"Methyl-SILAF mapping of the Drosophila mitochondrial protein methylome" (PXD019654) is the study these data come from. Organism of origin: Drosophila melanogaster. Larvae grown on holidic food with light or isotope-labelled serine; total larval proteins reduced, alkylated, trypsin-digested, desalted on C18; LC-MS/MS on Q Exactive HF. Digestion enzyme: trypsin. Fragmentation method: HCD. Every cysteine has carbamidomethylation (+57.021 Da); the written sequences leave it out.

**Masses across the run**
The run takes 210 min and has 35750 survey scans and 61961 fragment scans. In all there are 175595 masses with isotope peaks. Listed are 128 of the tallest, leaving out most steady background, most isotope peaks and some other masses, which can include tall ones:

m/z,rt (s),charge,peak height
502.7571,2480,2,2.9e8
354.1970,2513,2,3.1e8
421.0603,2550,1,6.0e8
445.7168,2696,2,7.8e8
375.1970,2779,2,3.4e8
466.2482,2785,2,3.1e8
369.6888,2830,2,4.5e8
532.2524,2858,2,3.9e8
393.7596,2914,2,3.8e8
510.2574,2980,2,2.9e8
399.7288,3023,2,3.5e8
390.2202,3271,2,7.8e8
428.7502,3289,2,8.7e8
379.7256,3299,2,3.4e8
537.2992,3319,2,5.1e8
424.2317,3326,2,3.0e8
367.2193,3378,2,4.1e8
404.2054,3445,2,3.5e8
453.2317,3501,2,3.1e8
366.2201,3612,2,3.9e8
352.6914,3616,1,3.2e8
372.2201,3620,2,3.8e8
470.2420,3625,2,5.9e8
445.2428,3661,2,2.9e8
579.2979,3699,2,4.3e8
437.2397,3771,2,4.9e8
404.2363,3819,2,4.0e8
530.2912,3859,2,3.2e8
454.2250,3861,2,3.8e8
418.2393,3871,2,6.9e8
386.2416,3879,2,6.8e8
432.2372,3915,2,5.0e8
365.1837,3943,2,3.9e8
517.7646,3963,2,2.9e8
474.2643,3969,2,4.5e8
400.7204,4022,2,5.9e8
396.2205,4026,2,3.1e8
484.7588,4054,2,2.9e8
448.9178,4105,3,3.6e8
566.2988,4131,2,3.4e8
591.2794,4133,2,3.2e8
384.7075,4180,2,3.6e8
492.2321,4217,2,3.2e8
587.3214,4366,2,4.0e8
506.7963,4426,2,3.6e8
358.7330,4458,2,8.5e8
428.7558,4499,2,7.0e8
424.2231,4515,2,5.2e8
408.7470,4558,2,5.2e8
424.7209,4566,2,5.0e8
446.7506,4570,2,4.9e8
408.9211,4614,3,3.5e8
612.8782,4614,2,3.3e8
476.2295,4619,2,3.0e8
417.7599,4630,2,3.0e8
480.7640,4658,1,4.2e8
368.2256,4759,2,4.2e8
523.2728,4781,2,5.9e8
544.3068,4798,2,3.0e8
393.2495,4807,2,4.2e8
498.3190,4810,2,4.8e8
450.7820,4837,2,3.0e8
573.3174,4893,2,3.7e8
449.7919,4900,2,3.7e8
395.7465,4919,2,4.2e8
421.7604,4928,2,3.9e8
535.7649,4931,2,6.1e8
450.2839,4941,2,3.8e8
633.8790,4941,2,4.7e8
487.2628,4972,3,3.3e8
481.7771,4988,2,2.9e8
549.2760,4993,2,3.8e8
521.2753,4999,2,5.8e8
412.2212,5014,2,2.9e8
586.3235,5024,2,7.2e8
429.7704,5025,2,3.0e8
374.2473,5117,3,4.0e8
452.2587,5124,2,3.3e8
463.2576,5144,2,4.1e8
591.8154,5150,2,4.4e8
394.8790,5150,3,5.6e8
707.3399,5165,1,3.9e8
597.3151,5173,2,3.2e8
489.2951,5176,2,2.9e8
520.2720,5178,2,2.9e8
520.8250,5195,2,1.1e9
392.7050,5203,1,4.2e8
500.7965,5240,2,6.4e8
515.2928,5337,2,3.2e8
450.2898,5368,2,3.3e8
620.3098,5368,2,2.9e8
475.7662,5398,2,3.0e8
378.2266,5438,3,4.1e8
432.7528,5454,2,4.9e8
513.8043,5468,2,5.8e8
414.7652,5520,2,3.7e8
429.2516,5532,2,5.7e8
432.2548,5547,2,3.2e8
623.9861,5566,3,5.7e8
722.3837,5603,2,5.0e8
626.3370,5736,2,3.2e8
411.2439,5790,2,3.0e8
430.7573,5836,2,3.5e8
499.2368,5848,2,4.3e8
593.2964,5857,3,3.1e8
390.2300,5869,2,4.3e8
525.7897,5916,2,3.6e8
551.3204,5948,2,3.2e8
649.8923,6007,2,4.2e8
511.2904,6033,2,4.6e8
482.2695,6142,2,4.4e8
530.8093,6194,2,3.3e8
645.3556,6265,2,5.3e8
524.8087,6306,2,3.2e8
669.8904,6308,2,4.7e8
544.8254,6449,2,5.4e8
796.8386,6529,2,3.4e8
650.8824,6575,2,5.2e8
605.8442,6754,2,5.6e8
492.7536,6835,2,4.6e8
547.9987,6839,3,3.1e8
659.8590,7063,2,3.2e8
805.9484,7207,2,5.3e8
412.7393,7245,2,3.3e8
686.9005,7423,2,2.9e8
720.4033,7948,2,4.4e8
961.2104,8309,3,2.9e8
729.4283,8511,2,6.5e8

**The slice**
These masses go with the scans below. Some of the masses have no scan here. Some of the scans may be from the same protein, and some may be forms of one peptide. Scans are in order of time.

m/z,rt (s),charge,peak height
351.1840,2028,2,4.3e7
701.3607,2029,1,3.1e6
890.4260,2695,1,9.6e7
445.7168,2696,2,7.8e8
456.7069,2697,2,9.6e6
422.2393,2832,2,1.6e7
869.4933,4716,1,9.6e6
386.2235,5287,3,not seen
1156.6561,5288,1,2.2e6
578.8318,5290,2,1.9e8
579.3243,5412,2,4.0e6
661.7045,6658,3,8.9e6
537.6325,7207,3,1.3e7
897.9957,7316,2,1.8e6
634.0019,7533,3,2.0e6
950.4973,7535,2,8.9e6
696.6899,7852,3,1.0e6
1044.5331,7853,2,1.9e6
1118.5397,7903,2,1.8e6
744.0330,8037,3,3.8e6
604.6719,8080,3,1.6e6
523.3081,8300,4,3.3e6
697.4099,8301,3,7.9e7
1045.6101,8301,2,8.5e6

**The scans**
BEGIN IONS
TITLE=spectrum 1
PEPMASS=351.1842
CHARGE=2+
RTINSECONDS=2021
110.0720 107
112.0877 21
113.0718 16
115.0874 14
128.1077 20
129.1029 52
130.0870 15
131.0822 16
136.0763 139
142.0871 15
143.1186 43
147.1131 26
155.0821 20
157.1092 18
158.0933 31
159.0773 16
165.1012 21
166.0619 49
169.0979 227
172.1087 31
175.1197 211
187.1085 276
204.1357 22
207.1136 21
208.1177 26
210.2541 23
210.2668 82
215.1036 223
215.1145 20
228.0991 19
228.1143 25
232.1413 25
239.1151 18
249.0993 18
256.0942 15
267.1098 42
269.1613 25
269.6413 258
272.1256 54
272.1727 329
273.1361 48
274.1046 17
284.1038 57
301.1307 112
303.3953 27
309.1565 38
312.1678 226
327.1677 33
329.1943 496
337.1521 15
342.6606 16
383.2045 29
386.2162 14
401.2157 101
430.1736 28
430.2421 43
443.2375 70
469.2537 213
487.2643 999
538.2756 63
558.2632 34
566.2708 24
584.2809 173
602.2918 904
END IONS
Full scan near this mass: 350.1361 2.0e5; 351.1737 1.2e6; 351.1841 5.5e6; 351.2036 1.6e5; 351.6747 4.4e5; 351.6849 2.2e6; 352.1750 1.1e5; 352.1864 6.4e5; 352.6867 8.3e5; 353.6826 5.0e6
Shortlist:
  VDGTPGR (0.99)
Source protein: Cytochrome c oxidase subunit 2 (mt:CoII, P00408)
Interpreted peaks: immonium R-NH3 at 112.0877, int. GT-CO at 131.0822, int. PG at 155.0821, y1-H2O at 157.1092, y1-NH3 at 158.0933, int. GT at 159.0773, y1 at 175.1197, a2 at 187.1085, y4-NH3^2 at 207.1136, b2 at 215.1036, y2-NH3 at 215.1145, y2 at 232.1413, int. DGT-H2O at 256.0942, b3 at 272.1256, int. DGT at 274.1046, y3-NH3 at 312.1678, y3 at 329.1943, y4 at 430.2421, y5-H2O at 469.2537, y5 at 487.2643, y6-H2O at 584.2809, y6 at 602.2918

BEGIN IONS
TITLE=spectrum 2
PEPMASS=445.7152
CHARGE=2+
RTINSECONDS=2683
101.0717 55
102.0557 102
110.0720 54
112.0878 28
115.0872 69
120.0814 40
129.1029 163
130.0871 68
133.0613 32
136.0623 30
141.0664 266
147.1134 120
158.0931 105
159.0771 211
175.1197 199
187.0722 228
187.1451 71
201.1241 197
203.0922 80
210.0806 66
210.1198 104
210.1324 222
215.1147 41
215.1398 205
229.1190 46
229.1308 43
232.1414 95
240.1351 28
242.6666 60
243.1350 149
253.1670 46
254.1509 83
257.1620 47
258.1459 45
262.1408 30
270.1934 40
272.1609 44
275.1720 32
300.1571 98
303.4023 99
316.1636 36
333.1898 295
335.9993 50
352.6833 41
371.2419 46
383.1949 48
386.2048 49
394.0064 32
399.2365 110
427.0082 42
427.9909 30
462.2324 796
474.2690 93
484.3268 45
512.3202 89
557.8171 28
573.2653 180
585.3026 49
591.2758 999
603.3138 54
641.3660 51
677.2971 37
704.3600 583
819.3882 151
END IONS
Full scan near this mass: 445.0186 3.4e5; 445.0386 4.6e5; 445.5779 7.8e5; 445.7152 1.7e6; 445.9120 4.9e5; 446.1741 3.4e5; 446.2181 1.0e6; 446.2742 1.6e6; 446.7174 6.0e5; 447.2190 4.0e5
Shortlist:
  ADLEETGR (0.99)
Source protein: ATP synthase subunit alpha, mitochondrial (blw, P35381)
Interpreted peaks: immonium E at 102.0557, immonium R-NH3 at 112.0878, y1-NH3 at 158.0931, a2 at 159.0771, y1 at 175.1197, b2 at 187.0722, int. DL-CO at 201.1241, y2-NH3 at 215.1147, int. LE-CO at 215.1398, int. DL at 229.1190, y2 at 232.1414, int. LE at 243.1350, a3 at 272.1609, b3 at 300.1571, y3-NH3 at 316.1636, y3 at 333.1898, y6^2 at 352.6833, y4 at 462.2324, y5-H2O at 573.2653, y5 at 591.2758, y6 at 704.3600, y7 at 819.3882

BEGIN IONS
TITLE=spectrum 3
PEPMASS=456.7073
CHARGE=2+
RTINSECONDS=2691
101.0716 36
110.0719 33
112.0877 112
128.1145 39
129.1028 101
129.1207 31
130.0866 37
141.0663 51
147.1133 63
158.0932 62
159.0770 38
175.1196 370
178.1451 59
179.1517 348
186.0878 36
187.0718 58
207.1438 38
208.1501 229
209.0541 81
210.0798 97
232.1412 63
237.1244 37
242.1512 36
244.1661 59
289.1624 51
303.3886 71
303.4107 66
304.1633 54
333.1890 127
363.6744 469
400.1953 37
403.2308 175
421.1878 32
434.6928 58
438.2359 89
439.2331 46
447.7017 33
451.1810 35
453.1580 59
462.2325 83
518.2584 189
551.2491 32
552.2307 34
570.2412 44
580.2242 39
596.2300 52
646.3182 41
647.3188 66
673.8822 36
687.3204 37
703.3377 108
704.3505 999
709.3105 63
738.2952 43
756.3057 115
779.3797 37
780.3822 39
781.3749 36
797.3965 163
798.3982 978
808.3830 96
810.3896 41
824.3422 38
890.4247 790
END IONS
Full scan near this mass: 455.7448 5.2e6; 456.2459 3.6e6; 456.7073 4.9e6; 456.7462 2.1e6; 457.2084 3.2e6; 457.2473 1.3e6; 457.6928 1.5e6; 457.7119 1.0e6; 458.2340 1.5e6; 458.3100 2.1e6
Compared with scan 2, the neutral mass is about 21.98 Da heavier. Recurring here: scan 2's y1, y2, y3 and y4. Moved by the same mass: scan 2's b2 to 209.0541.
Shortlist:
  ADLEETGR plus a sodium ion in place of a proton (+21.982 Da), site not determined (0.90)
Source protein: ATP synthase subunit alpha, mitochondrial (blw, P35381)
Interpreted peaks: immonium R-NH3 at 112.0877, y1-NH3 at 158.0932, y1 at 175.1196, b2 at 209.0541, y2 at 232.1412, y3 at 333.1890, y7^2 at 421.1878, parent-H2O^2 at 447.7017, b4 at 451.1810, y4 at 462.2325, a5 at 552.2307, b5 at 580.2242, b7 at 738.2952, y7-NH3 at 824.3422

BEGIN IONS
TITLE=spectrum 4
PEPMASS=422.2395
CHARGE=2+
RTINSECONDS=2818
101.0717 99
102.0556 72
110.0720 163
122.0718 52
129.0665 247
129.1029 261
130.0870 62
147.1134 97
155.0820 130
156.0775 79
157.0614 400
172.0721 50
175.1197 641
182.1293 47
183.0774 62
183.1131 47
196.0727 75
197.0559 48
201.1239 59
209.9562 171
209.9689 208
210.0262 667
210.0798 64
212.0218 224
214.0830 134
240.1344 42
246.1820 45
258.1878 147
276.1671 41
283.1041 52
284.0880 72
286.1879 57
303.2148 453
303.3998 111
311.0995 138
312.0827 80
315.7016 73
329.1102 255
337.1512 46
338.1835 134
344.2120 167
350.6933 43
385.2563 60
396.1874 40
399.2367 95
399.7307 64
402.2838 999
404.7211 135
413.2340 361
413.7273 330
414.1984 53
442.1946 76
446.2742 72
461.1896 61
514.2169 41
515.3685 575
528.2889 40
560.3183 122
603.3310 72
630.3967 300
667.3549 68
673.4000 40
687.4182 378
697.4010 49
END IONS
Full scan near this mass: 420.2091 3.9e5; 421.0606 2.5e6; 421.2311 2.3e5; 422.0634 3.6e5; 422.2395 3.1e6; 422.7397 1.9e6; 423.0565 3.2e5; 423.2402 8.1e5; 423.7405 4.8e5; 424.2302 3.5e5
Shortlist:
  [+27.9949]-QGDIVKR (0.85)
Source protein: ATP synthase subunit alpha, mitochondrial (blw, P35381)
Interpreted peaks: immonium Q at 101.0717, a1 at 129.0665, b1 at 157.0614, y1 at 175.1197, b2-H2O at 196.0727, b2-NH3 at 197.0559, b2 at 214.0830, y4^2 at 258.1878, y2-NH3 at 286.1879, y2 at 303.2148, b3-H2O at 311.0995, b3-NH3 at 312.0827, y5^2 at 315.7016, b3 at 329.1102, y6^2 at 344.2120, y3-NH3 at 385.2563, y3 at 402.2838, parent-H2O^2 at 413.2340, parent-NH3^2 at 413.7273, a4 at 414.1984, b4 at 442.1946, y4 at 515.3685, y5 at 630.3967, y6 at 687.4182

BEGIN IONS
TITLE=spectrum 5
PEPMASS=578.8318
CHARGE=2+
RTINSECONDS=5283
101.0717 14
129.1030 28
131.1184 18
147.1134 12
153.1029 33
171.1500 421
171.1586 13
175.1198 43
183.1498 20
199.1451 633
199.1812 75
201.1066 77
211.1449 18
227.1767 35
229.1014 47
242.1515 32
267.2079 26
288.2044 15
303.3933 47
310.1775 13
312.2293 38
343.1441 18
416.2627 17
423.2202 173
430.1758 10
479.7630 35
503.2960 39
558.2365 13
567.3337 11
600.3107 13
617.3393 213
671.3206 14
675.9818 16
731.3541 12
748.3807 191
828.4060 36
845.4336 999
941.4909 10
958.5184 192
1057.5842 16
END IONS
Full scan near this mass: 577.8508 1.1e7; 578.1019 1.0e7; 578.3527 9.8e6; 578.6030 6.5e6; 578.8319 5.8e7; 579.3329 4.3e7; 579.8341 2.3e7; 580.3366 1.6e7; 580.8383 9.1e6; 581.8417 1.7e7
Shortlist:
  VVLPMNSQIR (0.99)
Source protein: Cytochrome c oxidase subunit 2 (mt:CoII, P00408)
Interpreted peaks: immonium Q at 101.0717, a2 at 171.1500, y1 at 175.1198, int. LP-CO at 183.1498, b2 at 199.1451, int. PM-CO at 201.1066, int. LP at 211.1449, int. PM at 229.1014, int. QI at 242.1515, y2 at 288.2044, b3 at 312.2293, int. PMN at 343.1441, y3 at 416.2627, y7^2 at 423.2202, int. PMNS at 430.1758, y8^2 at 479.7630, y4 at 503.2960, int. PMNSQ at 558.2365, y5-NH3 at 600.3107, y5 at 617.3393, int. PMNSQI at 671.3206, y6-NH3 at 731.3541, y6 at 748.3807, y7-NH3 at 828.4060, y7 at 845.4336, y8-NH3 at 941.4909, y8 at 958.5184, y9 at 1057.5842

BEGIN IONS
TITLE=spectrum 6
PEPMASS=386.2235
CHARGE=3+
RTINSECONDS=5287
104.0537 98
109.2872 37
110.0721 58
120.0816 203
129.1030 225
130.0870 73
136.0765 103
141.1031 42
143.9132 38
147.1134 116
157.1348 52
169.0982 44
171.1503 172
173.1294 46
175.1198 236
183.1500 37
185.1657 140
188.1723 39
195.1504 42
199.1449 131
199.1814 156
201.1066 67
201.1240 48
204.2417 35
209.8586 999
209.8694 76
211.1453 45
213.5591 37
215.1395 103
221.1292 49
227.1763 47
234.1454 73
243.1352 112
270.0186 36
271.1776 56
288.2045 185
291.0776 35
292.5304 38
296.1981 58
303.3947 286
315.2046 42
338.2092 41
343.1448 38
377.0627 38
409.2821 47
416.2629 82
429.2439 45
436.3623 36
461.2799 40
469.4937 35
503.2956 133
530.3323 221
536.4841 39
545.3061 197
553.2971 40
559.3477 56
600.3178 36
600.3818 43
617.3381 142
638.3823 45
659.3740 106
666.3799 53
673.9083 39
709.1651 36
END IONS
Same neutral mass as scan 5, at another charge and at about the same time. Shared peaks include that scan's b2, y1, y2, y3, y4 and y5.
Shortlist:
  VVLPMNSQIR (0.99)
Source protein: Cytochrome c oxidase subunit 2 (mt:CoII, P00408)
Interpreted peaks: immonium M at 104.0537, a2 at 171.1503, y1 at 175.1198, b2 at 199.1449, y2-NH3 at 271.1776, y2 at 288.2045, int. PMN at 343.1448, b4 at 409.2821, y3 at 416.2629, y4 at 503.2956, y5-NH3 at 600.3178, y5 at 617.3381

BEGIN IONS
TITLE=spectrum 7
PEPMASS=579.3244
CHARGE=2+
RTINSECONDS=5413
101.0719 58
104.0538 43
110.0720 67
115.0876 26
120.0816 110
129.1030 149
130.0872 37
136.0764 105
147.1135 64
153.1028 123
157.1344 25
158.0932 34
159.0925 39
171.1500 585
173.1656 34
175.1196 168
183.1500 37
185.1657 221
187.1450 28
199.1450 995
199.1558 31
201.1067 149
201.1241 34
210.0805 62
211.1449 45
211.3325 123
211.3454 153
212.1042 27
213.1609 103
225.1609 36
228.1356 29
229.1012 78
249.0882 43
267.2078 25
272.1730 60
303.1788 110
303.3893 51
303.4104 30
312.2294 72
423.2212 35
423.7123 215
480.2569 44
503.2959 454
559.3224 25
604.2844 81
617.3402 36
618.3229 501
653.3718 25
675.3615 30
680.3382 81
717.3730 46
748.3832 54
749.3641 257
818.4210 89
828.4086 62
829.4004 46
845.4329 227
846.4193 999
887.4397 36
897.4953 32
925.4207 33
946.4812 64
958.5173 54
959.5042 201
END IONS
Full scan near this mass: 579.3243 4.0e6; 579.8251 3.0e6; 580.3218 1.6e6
Relative to scan 5, the neutral mass is about 0.99 Da heavier. The peaks in common include that scan's b2, b3, y1 and y4. Shifted by that mass, divided by the ion's charge: scan 5's y5 to 618.3229, y6 to 749.3641, y7 to 846.4193, y7^2 to 423.7123, y8 to 959.5042.
Shortlist:
  VVLPMN[+0.9840]SQIR (0.98)
Source protein: Cytochrome c oxidase subunit 2 (mt:CoII, P00408)
Interpreted peaks: immonium Q at 101.0719, immonium M at 104.0538, y1-NH3 at 158.0932, a2 at 171.1500, y1 at 175.1196, int. LP-CO at 183.1500, int. VL-CO at 185.1657, b2 at 199.1450, int. PM-CO at 201.1067, int. LP at 211.1449, int. VL at 213.1609, int. PM at 229.1012, b3 at 312.2294, y7^2 at 423.7123, y8^2 at 480.2569, y4 at 503.2959, y5 at 618.3229, y6 at 749.3641, y7-H2O at 828.4086, y7 at 846.4193, y8 at 959.5042

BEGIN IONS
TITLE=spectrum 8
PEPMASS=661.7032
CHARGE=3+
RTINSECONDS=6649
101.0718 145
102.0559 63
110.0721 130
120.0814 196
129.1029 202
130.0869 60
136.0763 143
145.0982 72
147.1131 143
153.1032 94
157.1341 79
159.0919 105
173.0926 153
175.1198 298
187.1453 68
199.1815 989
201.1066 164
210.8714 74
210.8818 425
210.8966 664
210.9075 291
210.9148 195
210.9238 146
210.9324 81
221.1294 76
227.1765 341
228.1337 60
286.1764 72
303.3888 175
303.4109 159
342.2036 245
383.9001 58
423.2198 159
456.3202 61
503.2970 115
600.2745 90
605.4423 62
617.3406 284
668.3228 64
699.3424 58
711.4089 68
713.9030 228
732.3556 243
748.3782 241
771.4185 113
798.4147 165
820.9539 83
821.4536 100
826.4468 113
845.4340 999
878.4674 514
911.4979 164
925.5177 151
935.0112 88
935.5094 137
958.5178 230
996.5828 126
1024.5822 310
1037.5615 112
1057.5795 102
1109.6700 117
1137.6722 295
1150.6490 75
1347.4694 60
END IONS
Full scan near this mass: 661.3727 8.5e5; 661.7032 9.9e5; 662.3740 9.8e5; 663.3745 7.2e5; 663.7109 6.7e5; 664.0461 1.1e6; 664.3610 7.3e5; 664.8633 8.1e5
Shortlist:
  LLDVDNRVVLPMNSQIR as its M+1 isotope (0.99)
Source protein: Cytochrome c oxidase subunit 2 (mt:CoII, P00408)
Interpreted peaks: immonium Q at 101.0718, y1 at 175.1198, a2 at 199.1815, b2 at 227.1765, b3 at 342.2036, y7^2 at 423.2198, y4 at 503.2970, y5 at 617.3406, y12^2 at 713.9030, y6 at 748.3782, y13^2 at 771.4185, y14^2 at 820.9539, y14^2+i at 821.4536, b7 at 826.4468, y7 at 845.4340, y15^2 at 878.4674, b8 at 925.5177, y16^2 at 935.0112, y16^2+i at 935.5094, y8 at 958.5178, a9 at 996.5828, b9 at 1024.5822, y9 at 1057.5795, a10 at 1109.6700, b10 at 1137.6722

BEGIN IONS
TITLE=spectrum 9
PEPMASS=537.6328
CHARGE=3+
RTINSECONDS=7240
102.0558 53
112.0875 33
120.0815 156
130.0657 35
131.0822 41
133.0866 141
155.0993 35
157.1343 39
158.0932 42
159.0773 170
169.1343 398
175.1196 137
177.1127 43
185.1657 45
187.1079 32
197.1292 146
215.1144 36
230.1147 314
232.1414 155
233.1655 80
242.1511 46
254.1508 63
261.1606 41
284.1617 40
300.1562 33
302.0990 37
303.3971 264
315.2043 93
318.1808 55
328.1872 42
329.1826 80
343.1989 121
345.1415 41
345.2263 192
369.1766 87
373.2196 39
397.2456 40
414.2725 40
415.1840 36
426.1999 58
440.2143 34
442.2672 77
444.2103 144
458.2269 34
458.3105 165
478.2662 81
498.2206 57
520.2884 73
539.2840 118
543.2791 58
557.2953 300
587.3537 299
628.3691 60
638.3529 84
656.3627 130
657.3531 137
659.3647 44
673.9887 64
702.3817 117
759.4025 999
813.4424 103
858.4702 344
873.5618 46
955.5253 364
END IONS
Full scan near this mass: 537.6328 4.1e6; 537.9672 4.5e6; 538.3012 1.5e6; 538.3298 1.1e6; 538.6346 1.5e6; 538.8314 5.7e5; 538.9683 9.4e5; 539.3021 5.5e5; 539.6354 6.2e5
Shortlist:
  TGAIVDVPVGDELLGR (0.99)
Source protein: ATP synthase subunit alpha, mitochondrial (blw, P35381)
Interpreted peaks: immonium E at 102.0558, immonium R-NH3 at 112.0875, a2 at 131.0822, y1-NH3 at 158.0932, b2 at 159.0773, int. VP-CO at 169.1343, y1 at 175.1196, int. VP at 197.1292, y2-NH3 at 215.1144, b3 at 230.1147, y2 at 232.1414, int. GAI at 242.1511, int. PVG at 254.1508, int. GDE at 302.0990, a4 at 315.2043, int. IVD at 328.1872, b4 at 343.1989, y3 at 345.2263, int. PVGD at 369.1766, a5 at 414.2725, int. GDEL at 415.1840, b5 at 442.2672, y4 at 458.3105, y9^2 at 478.2662, int. PVGDE at 498.2206, b6-H2O at 539.2840, b6 at 557.2953, y5 at 587.3537, a7 at 628.3691, b7-H2O at 638.3529, b7 at 656.3627, y6 at 702.3817, y7 at 759.4025, y8 at 858.4702, y9 at 955.5253

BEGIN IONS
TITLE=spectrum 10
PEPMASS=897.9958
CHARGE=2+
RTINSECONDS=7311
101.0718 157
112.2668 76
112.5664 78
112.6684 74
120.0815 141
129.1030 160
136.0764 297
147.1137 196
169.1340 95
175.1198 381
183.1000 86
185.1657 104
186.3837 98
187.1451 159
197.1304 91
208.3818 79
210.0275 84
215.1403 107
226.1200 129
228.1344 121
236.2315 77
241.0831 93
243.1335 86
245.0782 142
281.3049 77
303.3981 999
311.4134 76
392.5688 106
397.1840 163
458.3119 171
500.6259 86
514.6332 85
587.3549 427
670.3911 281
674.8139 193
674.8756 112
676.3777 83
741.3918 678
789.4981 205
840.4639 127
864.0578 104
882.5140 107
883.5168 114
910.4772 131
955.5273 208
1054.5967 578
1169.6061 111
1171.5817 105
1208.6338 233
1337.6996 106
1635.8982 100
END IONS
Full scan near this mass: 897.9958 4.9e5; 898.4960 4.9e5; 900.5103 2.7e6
Shortlist:
  [+27.9949]-RTGAIVDVPVGDELLGR (0.35)
Source protein: ATP synthase subunit alpha, mitochondrial (blw, P35381), if the peptide is right
Interpreted peaks: y1 at 175.1198, b4-NH3 at 397.1840, y4 at 458.3119, y5 at 587.3549, b7 at 741.3918, b8 at 840.4639, y9 at 955.5273, y10 at 1054.5967, b12 at 1208.6338

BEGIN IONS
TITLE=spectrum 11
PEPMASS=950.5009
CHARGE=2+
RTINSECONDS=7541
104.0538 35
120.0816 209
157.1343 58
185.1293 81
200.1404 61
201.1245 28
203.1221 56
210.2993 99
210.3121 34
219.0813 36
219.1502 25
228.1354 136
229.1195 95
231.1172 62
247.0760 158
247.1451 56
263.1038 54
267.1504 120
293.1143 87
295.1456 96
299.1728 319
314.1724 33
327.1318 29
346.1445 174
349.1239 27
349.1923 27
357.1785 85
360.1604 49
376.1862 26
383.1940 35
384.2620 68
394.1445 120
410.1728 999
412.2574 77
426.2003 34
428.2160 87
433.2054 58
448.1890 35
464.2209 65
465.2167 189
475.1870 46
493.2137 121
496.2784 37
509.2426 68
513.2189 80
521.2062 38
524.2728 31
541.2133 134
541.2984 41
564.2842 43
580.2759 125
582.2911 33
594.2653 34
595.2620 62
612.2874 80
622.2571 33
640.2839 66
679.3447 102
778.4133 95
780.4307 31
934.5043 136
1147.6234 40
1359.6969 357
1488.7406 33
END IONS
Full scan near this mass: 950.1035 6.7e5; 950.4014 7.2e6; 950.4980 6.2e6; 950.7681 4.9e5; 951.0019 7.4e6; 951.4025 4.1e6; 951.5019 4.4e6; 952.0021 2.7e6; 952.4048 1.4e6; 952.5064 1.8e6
Shortlist:
  ALNLEPDNVGVVVFGNDK (0.99)
Source protein: ATP synthase subunit alpha, mitochondrial (blw, P35381)
Interpreted peaks: immonium F at 120.0816, a2 at 157.1343, b2 at 185.1293, b3 at 299.1728, int. PDN at 327.1318, int. NLE at 357.1785, y3 at 376.1862, a4 at 384.2620, b4 at 412.2574, int. PDNV at 426.2003, y4 at 433.2054, b5-NH3 at 524.2728, b5 at 541.2984, y5 at 580.2759, int. PDNVGV at 582.2911, y6 at 679.3447, y7 at 778.4133, y9 at 934.5043, y11 at 1147.6234, y13 at 1359.6969, y14 at 1488.7406

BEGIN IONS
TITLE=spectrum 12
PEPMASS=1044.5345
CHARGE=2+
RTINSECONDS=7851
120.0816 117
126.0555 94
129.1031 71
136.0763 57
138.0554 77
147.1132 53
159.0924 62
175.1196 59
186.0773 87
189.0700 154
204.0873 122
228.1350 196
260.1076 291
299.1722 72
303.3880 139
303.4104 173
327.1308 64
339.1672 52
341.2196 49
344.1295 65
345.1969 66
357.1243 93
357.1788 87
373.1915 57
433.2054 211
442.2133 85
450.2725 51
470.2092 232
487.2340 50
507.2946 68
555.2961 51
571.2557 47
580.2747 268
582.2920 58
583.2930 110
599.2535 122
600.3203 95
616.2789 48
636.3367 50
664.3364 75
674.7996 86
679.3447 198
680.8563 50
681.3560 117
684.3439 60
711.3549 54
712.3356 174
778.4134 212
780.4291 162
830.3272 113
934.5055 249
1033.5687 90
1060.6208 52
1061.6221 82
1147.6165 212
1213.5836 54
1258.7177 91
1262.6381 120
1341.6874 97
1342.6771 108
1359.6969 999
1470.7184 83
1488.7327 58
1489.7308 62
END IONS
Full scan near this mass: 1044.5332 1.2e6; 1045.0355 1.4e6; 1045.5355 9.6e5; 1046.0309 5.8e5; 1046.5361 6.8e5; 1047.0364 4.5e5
Against scan 11, the neutral mass is about 188.07 Da heavier. Shared peaks include that scan's y4, y5, y6, y7, y9, y11, y13 and y14. Moved by the same mass: that scan's b2 to 373.1915 (b4 here), b3 to 487.2340 (b5 here), b4 to 600.3203 (b6 here).
Shortlist:
  GMALNLEPDNVGVVVFGNDK (0.99)
Source protein: ATP synthase subunit alpha, mitochondrial (blw, P35381)
Interpreted peaks: immonium F at 120.0816, y1-H2O at 129.1031, y1 at 147.1132, b2 at 189.0700, int. LN at 228.1350, b3 at 260.1076, int. ALN at 299.1722, int. PDN at 327.1308, int. NLE-H2O at 339.1672, int. LNL at 341.2196, a4 at 345.1969, int. NLE at 357.1788, b4 at 373.1915, y4 at 433.2054, b5-NH3 at 470.2092, b5 at 487.2340, y5 at 580.2747, int. PDNVGV at 582.2920, b6-NH3 at 583.2930, b6 at 600.3203, y6 at 679.3447, b7-H2O at 711.3549, b7-NH3 at 712.3356, y7 at 778.4134, y9 at 934.5055, y10 at 1033.5687, y11 at 1147.6165, y12 at 1262.6381, y13-H2O at 1341.6874, y13-NH3 at 1342.6771, y13 at 1359.6969, y14-H2O at 1470.7184, y14 at 1488.7327, y14+i at 1489.7308

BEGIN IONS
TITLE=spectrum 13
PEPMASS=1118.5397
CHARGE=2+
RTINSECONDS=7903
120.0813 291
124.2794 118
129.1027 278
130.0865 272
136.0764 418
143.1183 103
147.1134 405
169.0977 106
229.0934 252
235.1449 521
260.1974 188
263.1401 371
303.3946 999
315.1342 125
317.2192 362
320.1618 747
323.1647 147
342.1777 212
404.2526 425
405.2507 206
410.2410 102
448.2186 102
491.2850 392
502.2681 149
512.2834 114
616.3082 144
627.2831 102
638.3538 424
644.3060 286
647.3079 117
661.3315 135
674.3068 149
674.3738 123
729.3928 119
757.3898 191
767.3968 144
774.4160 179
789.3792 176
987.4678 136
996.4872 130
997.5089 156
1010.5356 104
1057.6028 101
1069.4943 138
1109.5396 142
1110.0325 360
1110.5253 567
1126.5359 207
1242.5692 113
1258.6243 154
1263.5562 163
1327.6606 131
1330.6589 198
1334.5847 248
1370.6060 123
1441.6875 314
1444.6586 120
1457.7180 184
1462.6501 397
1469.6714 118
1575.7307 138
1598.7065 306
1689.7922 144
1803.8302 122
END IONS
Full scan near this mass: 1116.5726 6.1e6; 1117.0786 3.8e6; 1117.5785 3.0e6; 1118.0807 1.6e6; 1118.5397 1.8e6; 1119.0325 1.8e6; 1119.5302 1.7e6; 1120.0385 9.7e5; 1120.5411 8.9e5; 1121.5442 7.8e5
Shortlist:
  VYGLNNIQADEMVEFSSGLK with a sodium ion in place of a proton (+21.982 Da) (unlocalised) (0.90)
Source protein: ATP synthase subunit alpha, mitochondrial (blw, P35381)
Interpreted peaks: immonium F at 120.0813, y1-H2O at 129.1027, y1-NH3 at 130.0865, immonium Y at 136.0764, y1 at 147.1134, int. NN at 229.0934, a2 at 235.1449, y2 at 260.1974, b2 at 263.1401, y3 at 317.2192, b3 at 320.1618, int. LNN at 342.1777, y4 at 404.2526, int. YGLN at 448.2186, y5 at 491.2850, y6 at 638.3538, b6-NH3 at 644.3060, b6 at 661.3315, b7-NH3 at 757.3898, y7 at 767.3968, b7 at 774.4160, y18^2 at 987.4678, y9 at 997.5089, parent-H2O^2 at 1109.5396, parent-NH3^2 at 1110.0325, b10 at 1110.5253, y10 at 1126.5359, y11 at 1263.5562, y12 at 1334.5847, b12 at 1370.6060, a13 at 1441.6875, y13-H2O at 1444.6586, y13 at 1462.6501, b13 at 1469.6714, y14 at 1575.7307, b14 at 1598.7065, y15 at 1689.7922, y16 at 1803.8302

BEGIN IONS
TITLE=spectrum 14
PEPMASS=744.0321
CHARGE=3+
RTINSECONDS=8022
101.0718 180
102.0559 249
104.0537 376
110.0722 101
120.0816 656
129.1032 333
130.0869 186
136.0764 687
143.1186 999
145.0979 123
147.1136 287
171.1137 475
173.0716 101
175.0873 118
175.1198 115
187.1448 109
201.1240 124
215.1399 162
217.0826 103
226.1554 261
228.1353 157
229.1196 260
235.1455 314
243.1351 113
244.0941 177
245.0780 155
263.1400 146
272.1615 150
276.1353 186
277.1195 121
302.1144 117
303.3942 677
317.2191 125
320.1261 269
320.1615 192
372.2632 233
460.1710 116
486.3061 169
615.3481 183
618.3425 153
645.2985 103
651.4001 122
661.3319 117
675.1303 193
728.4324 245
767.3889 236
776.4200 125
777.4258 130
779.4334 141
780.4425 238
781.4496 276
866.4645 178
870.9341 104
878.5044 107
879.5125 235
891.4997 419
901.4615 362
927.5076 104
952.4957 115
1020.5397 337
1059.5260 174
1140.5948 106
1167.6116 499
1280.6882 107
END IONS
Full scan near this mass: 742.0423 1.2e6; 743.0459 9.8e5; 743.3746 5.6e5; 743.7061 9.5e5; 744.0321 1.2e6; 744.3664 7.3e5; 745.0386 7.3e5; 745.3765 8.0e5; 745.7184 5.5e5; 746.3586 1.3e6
Compared with scan 13, the neutral mass is about 5.99 Da lighter. Shared peaks include scan 13's b2, b3, b6, y1, y3 and y7.
Shortlist:
  VYGLNNIQADEM[+15.9949]VEFSSGLK (0.90)
Source protein: ATP synthase subunit alpha, mitochondrial (blw, P35381)
Interpreted peaks: immonium Q at 101.0718, immonium E at 102.0559, immonium M at 104.0537, immonium F at 120.0816, y1-H2O at 129.1032, y1-NH3 at 130.0869, immonium Y at 136.0764, y1 at 147.1136, a2 at 235.1455, b2 at 263.1400, y3 at 317.2191, b3 at 320.1615, b6 at 661.3319, y7 at 767.3889, y8 at 866.4645

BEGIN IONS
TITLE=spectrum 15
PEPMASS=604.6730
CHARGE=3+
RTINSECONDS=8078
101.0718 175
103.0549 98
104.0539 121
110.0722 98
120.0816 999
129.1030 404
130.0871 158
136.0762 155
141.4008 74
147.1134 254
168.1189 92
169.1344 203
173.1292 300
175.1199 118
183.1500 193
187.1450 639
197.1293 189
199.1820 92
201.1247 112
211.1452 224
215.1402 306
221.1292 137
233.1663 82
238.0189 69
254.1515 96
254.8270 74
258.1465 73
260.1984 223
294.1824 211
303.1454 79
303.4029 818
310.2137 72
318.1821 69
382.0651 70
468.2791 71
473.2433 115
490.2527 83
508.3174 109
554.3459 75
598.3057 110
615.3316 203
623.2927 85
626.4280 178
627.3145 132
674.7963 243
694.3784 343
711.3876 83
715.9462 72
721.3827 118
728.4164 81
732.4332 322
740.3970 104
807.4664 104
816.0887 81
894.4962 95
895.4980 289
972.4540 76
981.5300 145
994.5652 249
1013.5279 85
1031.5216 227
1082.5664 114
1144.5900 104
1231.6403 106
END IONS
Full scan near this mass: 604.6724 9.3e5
Shortlist:
  LPVGTLSLGSFIHDDLK (0.99)
Source protein: Gdap1, isoform A (Gdap1, Q9VRJ3)
Interpreted peaks: immonium H at 110.0722, immonium F at 120.0816, y1-H2O at 129.1030, y1-NH3 at 130.0871, y1 at 147.1134, a2 at 183.1500, b2 at 211.1452, int. PVG at 254.1515, int. VGT at 258.1465, y2 at 260.1984, b3 at 310.2137, b5 at 468.2791, y4 at 490.2527, y5 at 627.3145, y6 at 740.3970, y9 at 1031.5216, y11 at 1231.6403

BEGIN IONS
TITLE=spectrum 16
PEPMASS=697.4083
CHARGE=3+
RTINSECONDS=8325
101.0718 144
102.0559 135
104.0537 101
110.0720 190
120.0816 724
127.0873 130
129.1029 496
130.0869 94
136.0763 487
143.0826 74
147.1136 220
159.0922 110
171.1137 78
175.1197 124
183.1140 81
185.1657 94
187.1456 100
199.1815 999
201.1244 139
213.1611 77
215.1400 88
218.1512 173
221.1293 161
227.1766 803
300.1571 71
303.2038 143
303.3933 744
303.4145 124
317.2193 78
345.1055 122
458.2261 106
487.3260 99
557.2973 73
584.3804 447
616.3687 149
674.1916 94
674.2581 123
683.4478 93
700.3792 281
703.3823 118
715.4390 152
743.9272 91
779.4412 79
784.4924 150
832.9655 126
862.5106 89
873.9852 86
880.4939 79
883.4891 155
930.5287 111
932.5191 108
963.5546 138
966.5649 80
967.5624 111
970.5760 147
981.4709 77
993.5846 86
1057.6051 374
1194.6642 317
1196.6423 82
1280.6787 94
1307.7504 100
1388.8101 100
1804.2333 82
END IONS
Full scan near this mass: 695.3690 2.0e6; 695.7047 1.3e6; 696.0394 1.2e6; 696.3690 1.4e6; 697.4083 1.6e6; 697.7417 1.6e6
Shortlist:
  ILVTAADVIHSWTVPALGVK (0.99)
Source protein: Cytochrome c oxidase subunit 2 (mt:CoII, P00408)
Interpreted peaks: immonium H at 110.0720, y1-H2O at 129.1029, y1-NH3 at 130.0869, int. AA at 143.0826, y1 at 147.1136, immonium W at 159.0922, int. LG at 171.1137, int. VT-H2O at 183.1140, int. LV-CO at 185.1657, a2 at 199.1815, int. VT at 201.1244, int. LV at 213.1611, b2 at 227.1766, y3 at 303.2038, y5 at 487.3260, y6 at 584.3804, y7 at 683.4478, y8 at 784.4924, y17-H2O^2 at 873.9852, y18^2 at 932.5191, b19-H2O^2 at 963.5546, y9 at 970.5760, y10 at 1057.6051, y11 at 1194.6642, y12 at 1307.7504, y13-H2O at 1388.8101

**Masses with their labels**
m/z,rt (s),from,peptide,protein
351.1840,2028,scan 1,VDGTPGR,mt:CoII
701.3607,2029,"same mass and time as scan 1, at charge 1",VDGTPGR,mt:CoII
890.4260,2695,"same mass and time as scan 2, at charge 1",ADLEETGR,blw
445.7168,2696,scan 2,ADLEETGR,blw
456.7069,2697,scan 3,ADLEETGR + a sodium ion in place of a proton (+21.982 Da) (site open),blw
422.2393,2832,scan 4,[+27.9949]-QGDIVKR,blw
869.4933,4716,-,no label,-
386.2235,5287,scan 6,VVLPMNSQIR,mt:CoII
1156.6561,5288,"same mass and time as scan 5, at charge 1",VVLPMNSQIR,mt:CoII
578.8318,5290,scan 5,VVLPMNSQIR,mt:CoII
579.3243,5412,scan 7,VVLPMN[+0.9840]SQIR,mt:CoII
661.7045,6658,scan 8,LLDVDNRVVLPMNSQIR as its M+1 isotope,mt:CoII
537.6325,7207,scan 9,TGAIVDVPVGDELLGR,blw
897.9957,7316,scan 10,[+27.9949]-RTGAIVDVPVGDELLGR (only a guess),"blw, if the peptide is right"
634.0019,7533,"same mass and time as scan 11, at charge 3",ALNLEPDNVGVVVFGNDK,blw
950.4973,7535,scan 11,ALNLEPDNVGVVVFGNDK,blw
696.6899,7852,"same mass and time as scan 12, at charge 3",GMALNLEPDNVGVVVFGNDK,blw
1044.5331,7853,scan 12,GMALNLEPDNVGVVVFGNDK,blw
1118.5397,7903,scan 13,VYGLNNIQADEMVEFSSGLK with a sodium ion in place of a proton (+21.982 Da) (unlocalised),blw
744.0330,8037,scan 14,VYGLNNIQADEM[+15.9949]VEFSSGLK,blw
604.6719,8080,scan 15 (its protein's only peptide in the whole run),LPVGTLSLGSFIHDDLK,Gdap1 (rests on one peptide)
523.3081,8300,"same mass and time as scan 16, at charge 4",ILVTAADVIHSWTVPALGVK,mt:CoII
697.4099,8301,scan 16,ILVTAADVIHSWTVPALGVK,mt:CoII
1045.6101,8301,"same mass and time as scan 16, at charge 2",ILVTAADVIHSWTVPALGVK,mt:CoII

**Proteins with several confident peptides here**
- Scans 1, 5, 6, 7, 8 and 16: 4 peptides of Cytochrome c oxidase subunit 2 (mt:CoII, P00408). These scans cover residues 135-178 of its 228 residues.
- Scans 2, 3, 4, 9, 11, 12, 13 and 14: 6 peptides of ATP synthase subunit alpha, mitochondrial (blw, P35381). These scans cover residues 65-72, 83-122 and 126-148 of its 552 residues. Scan 10 may belong here too.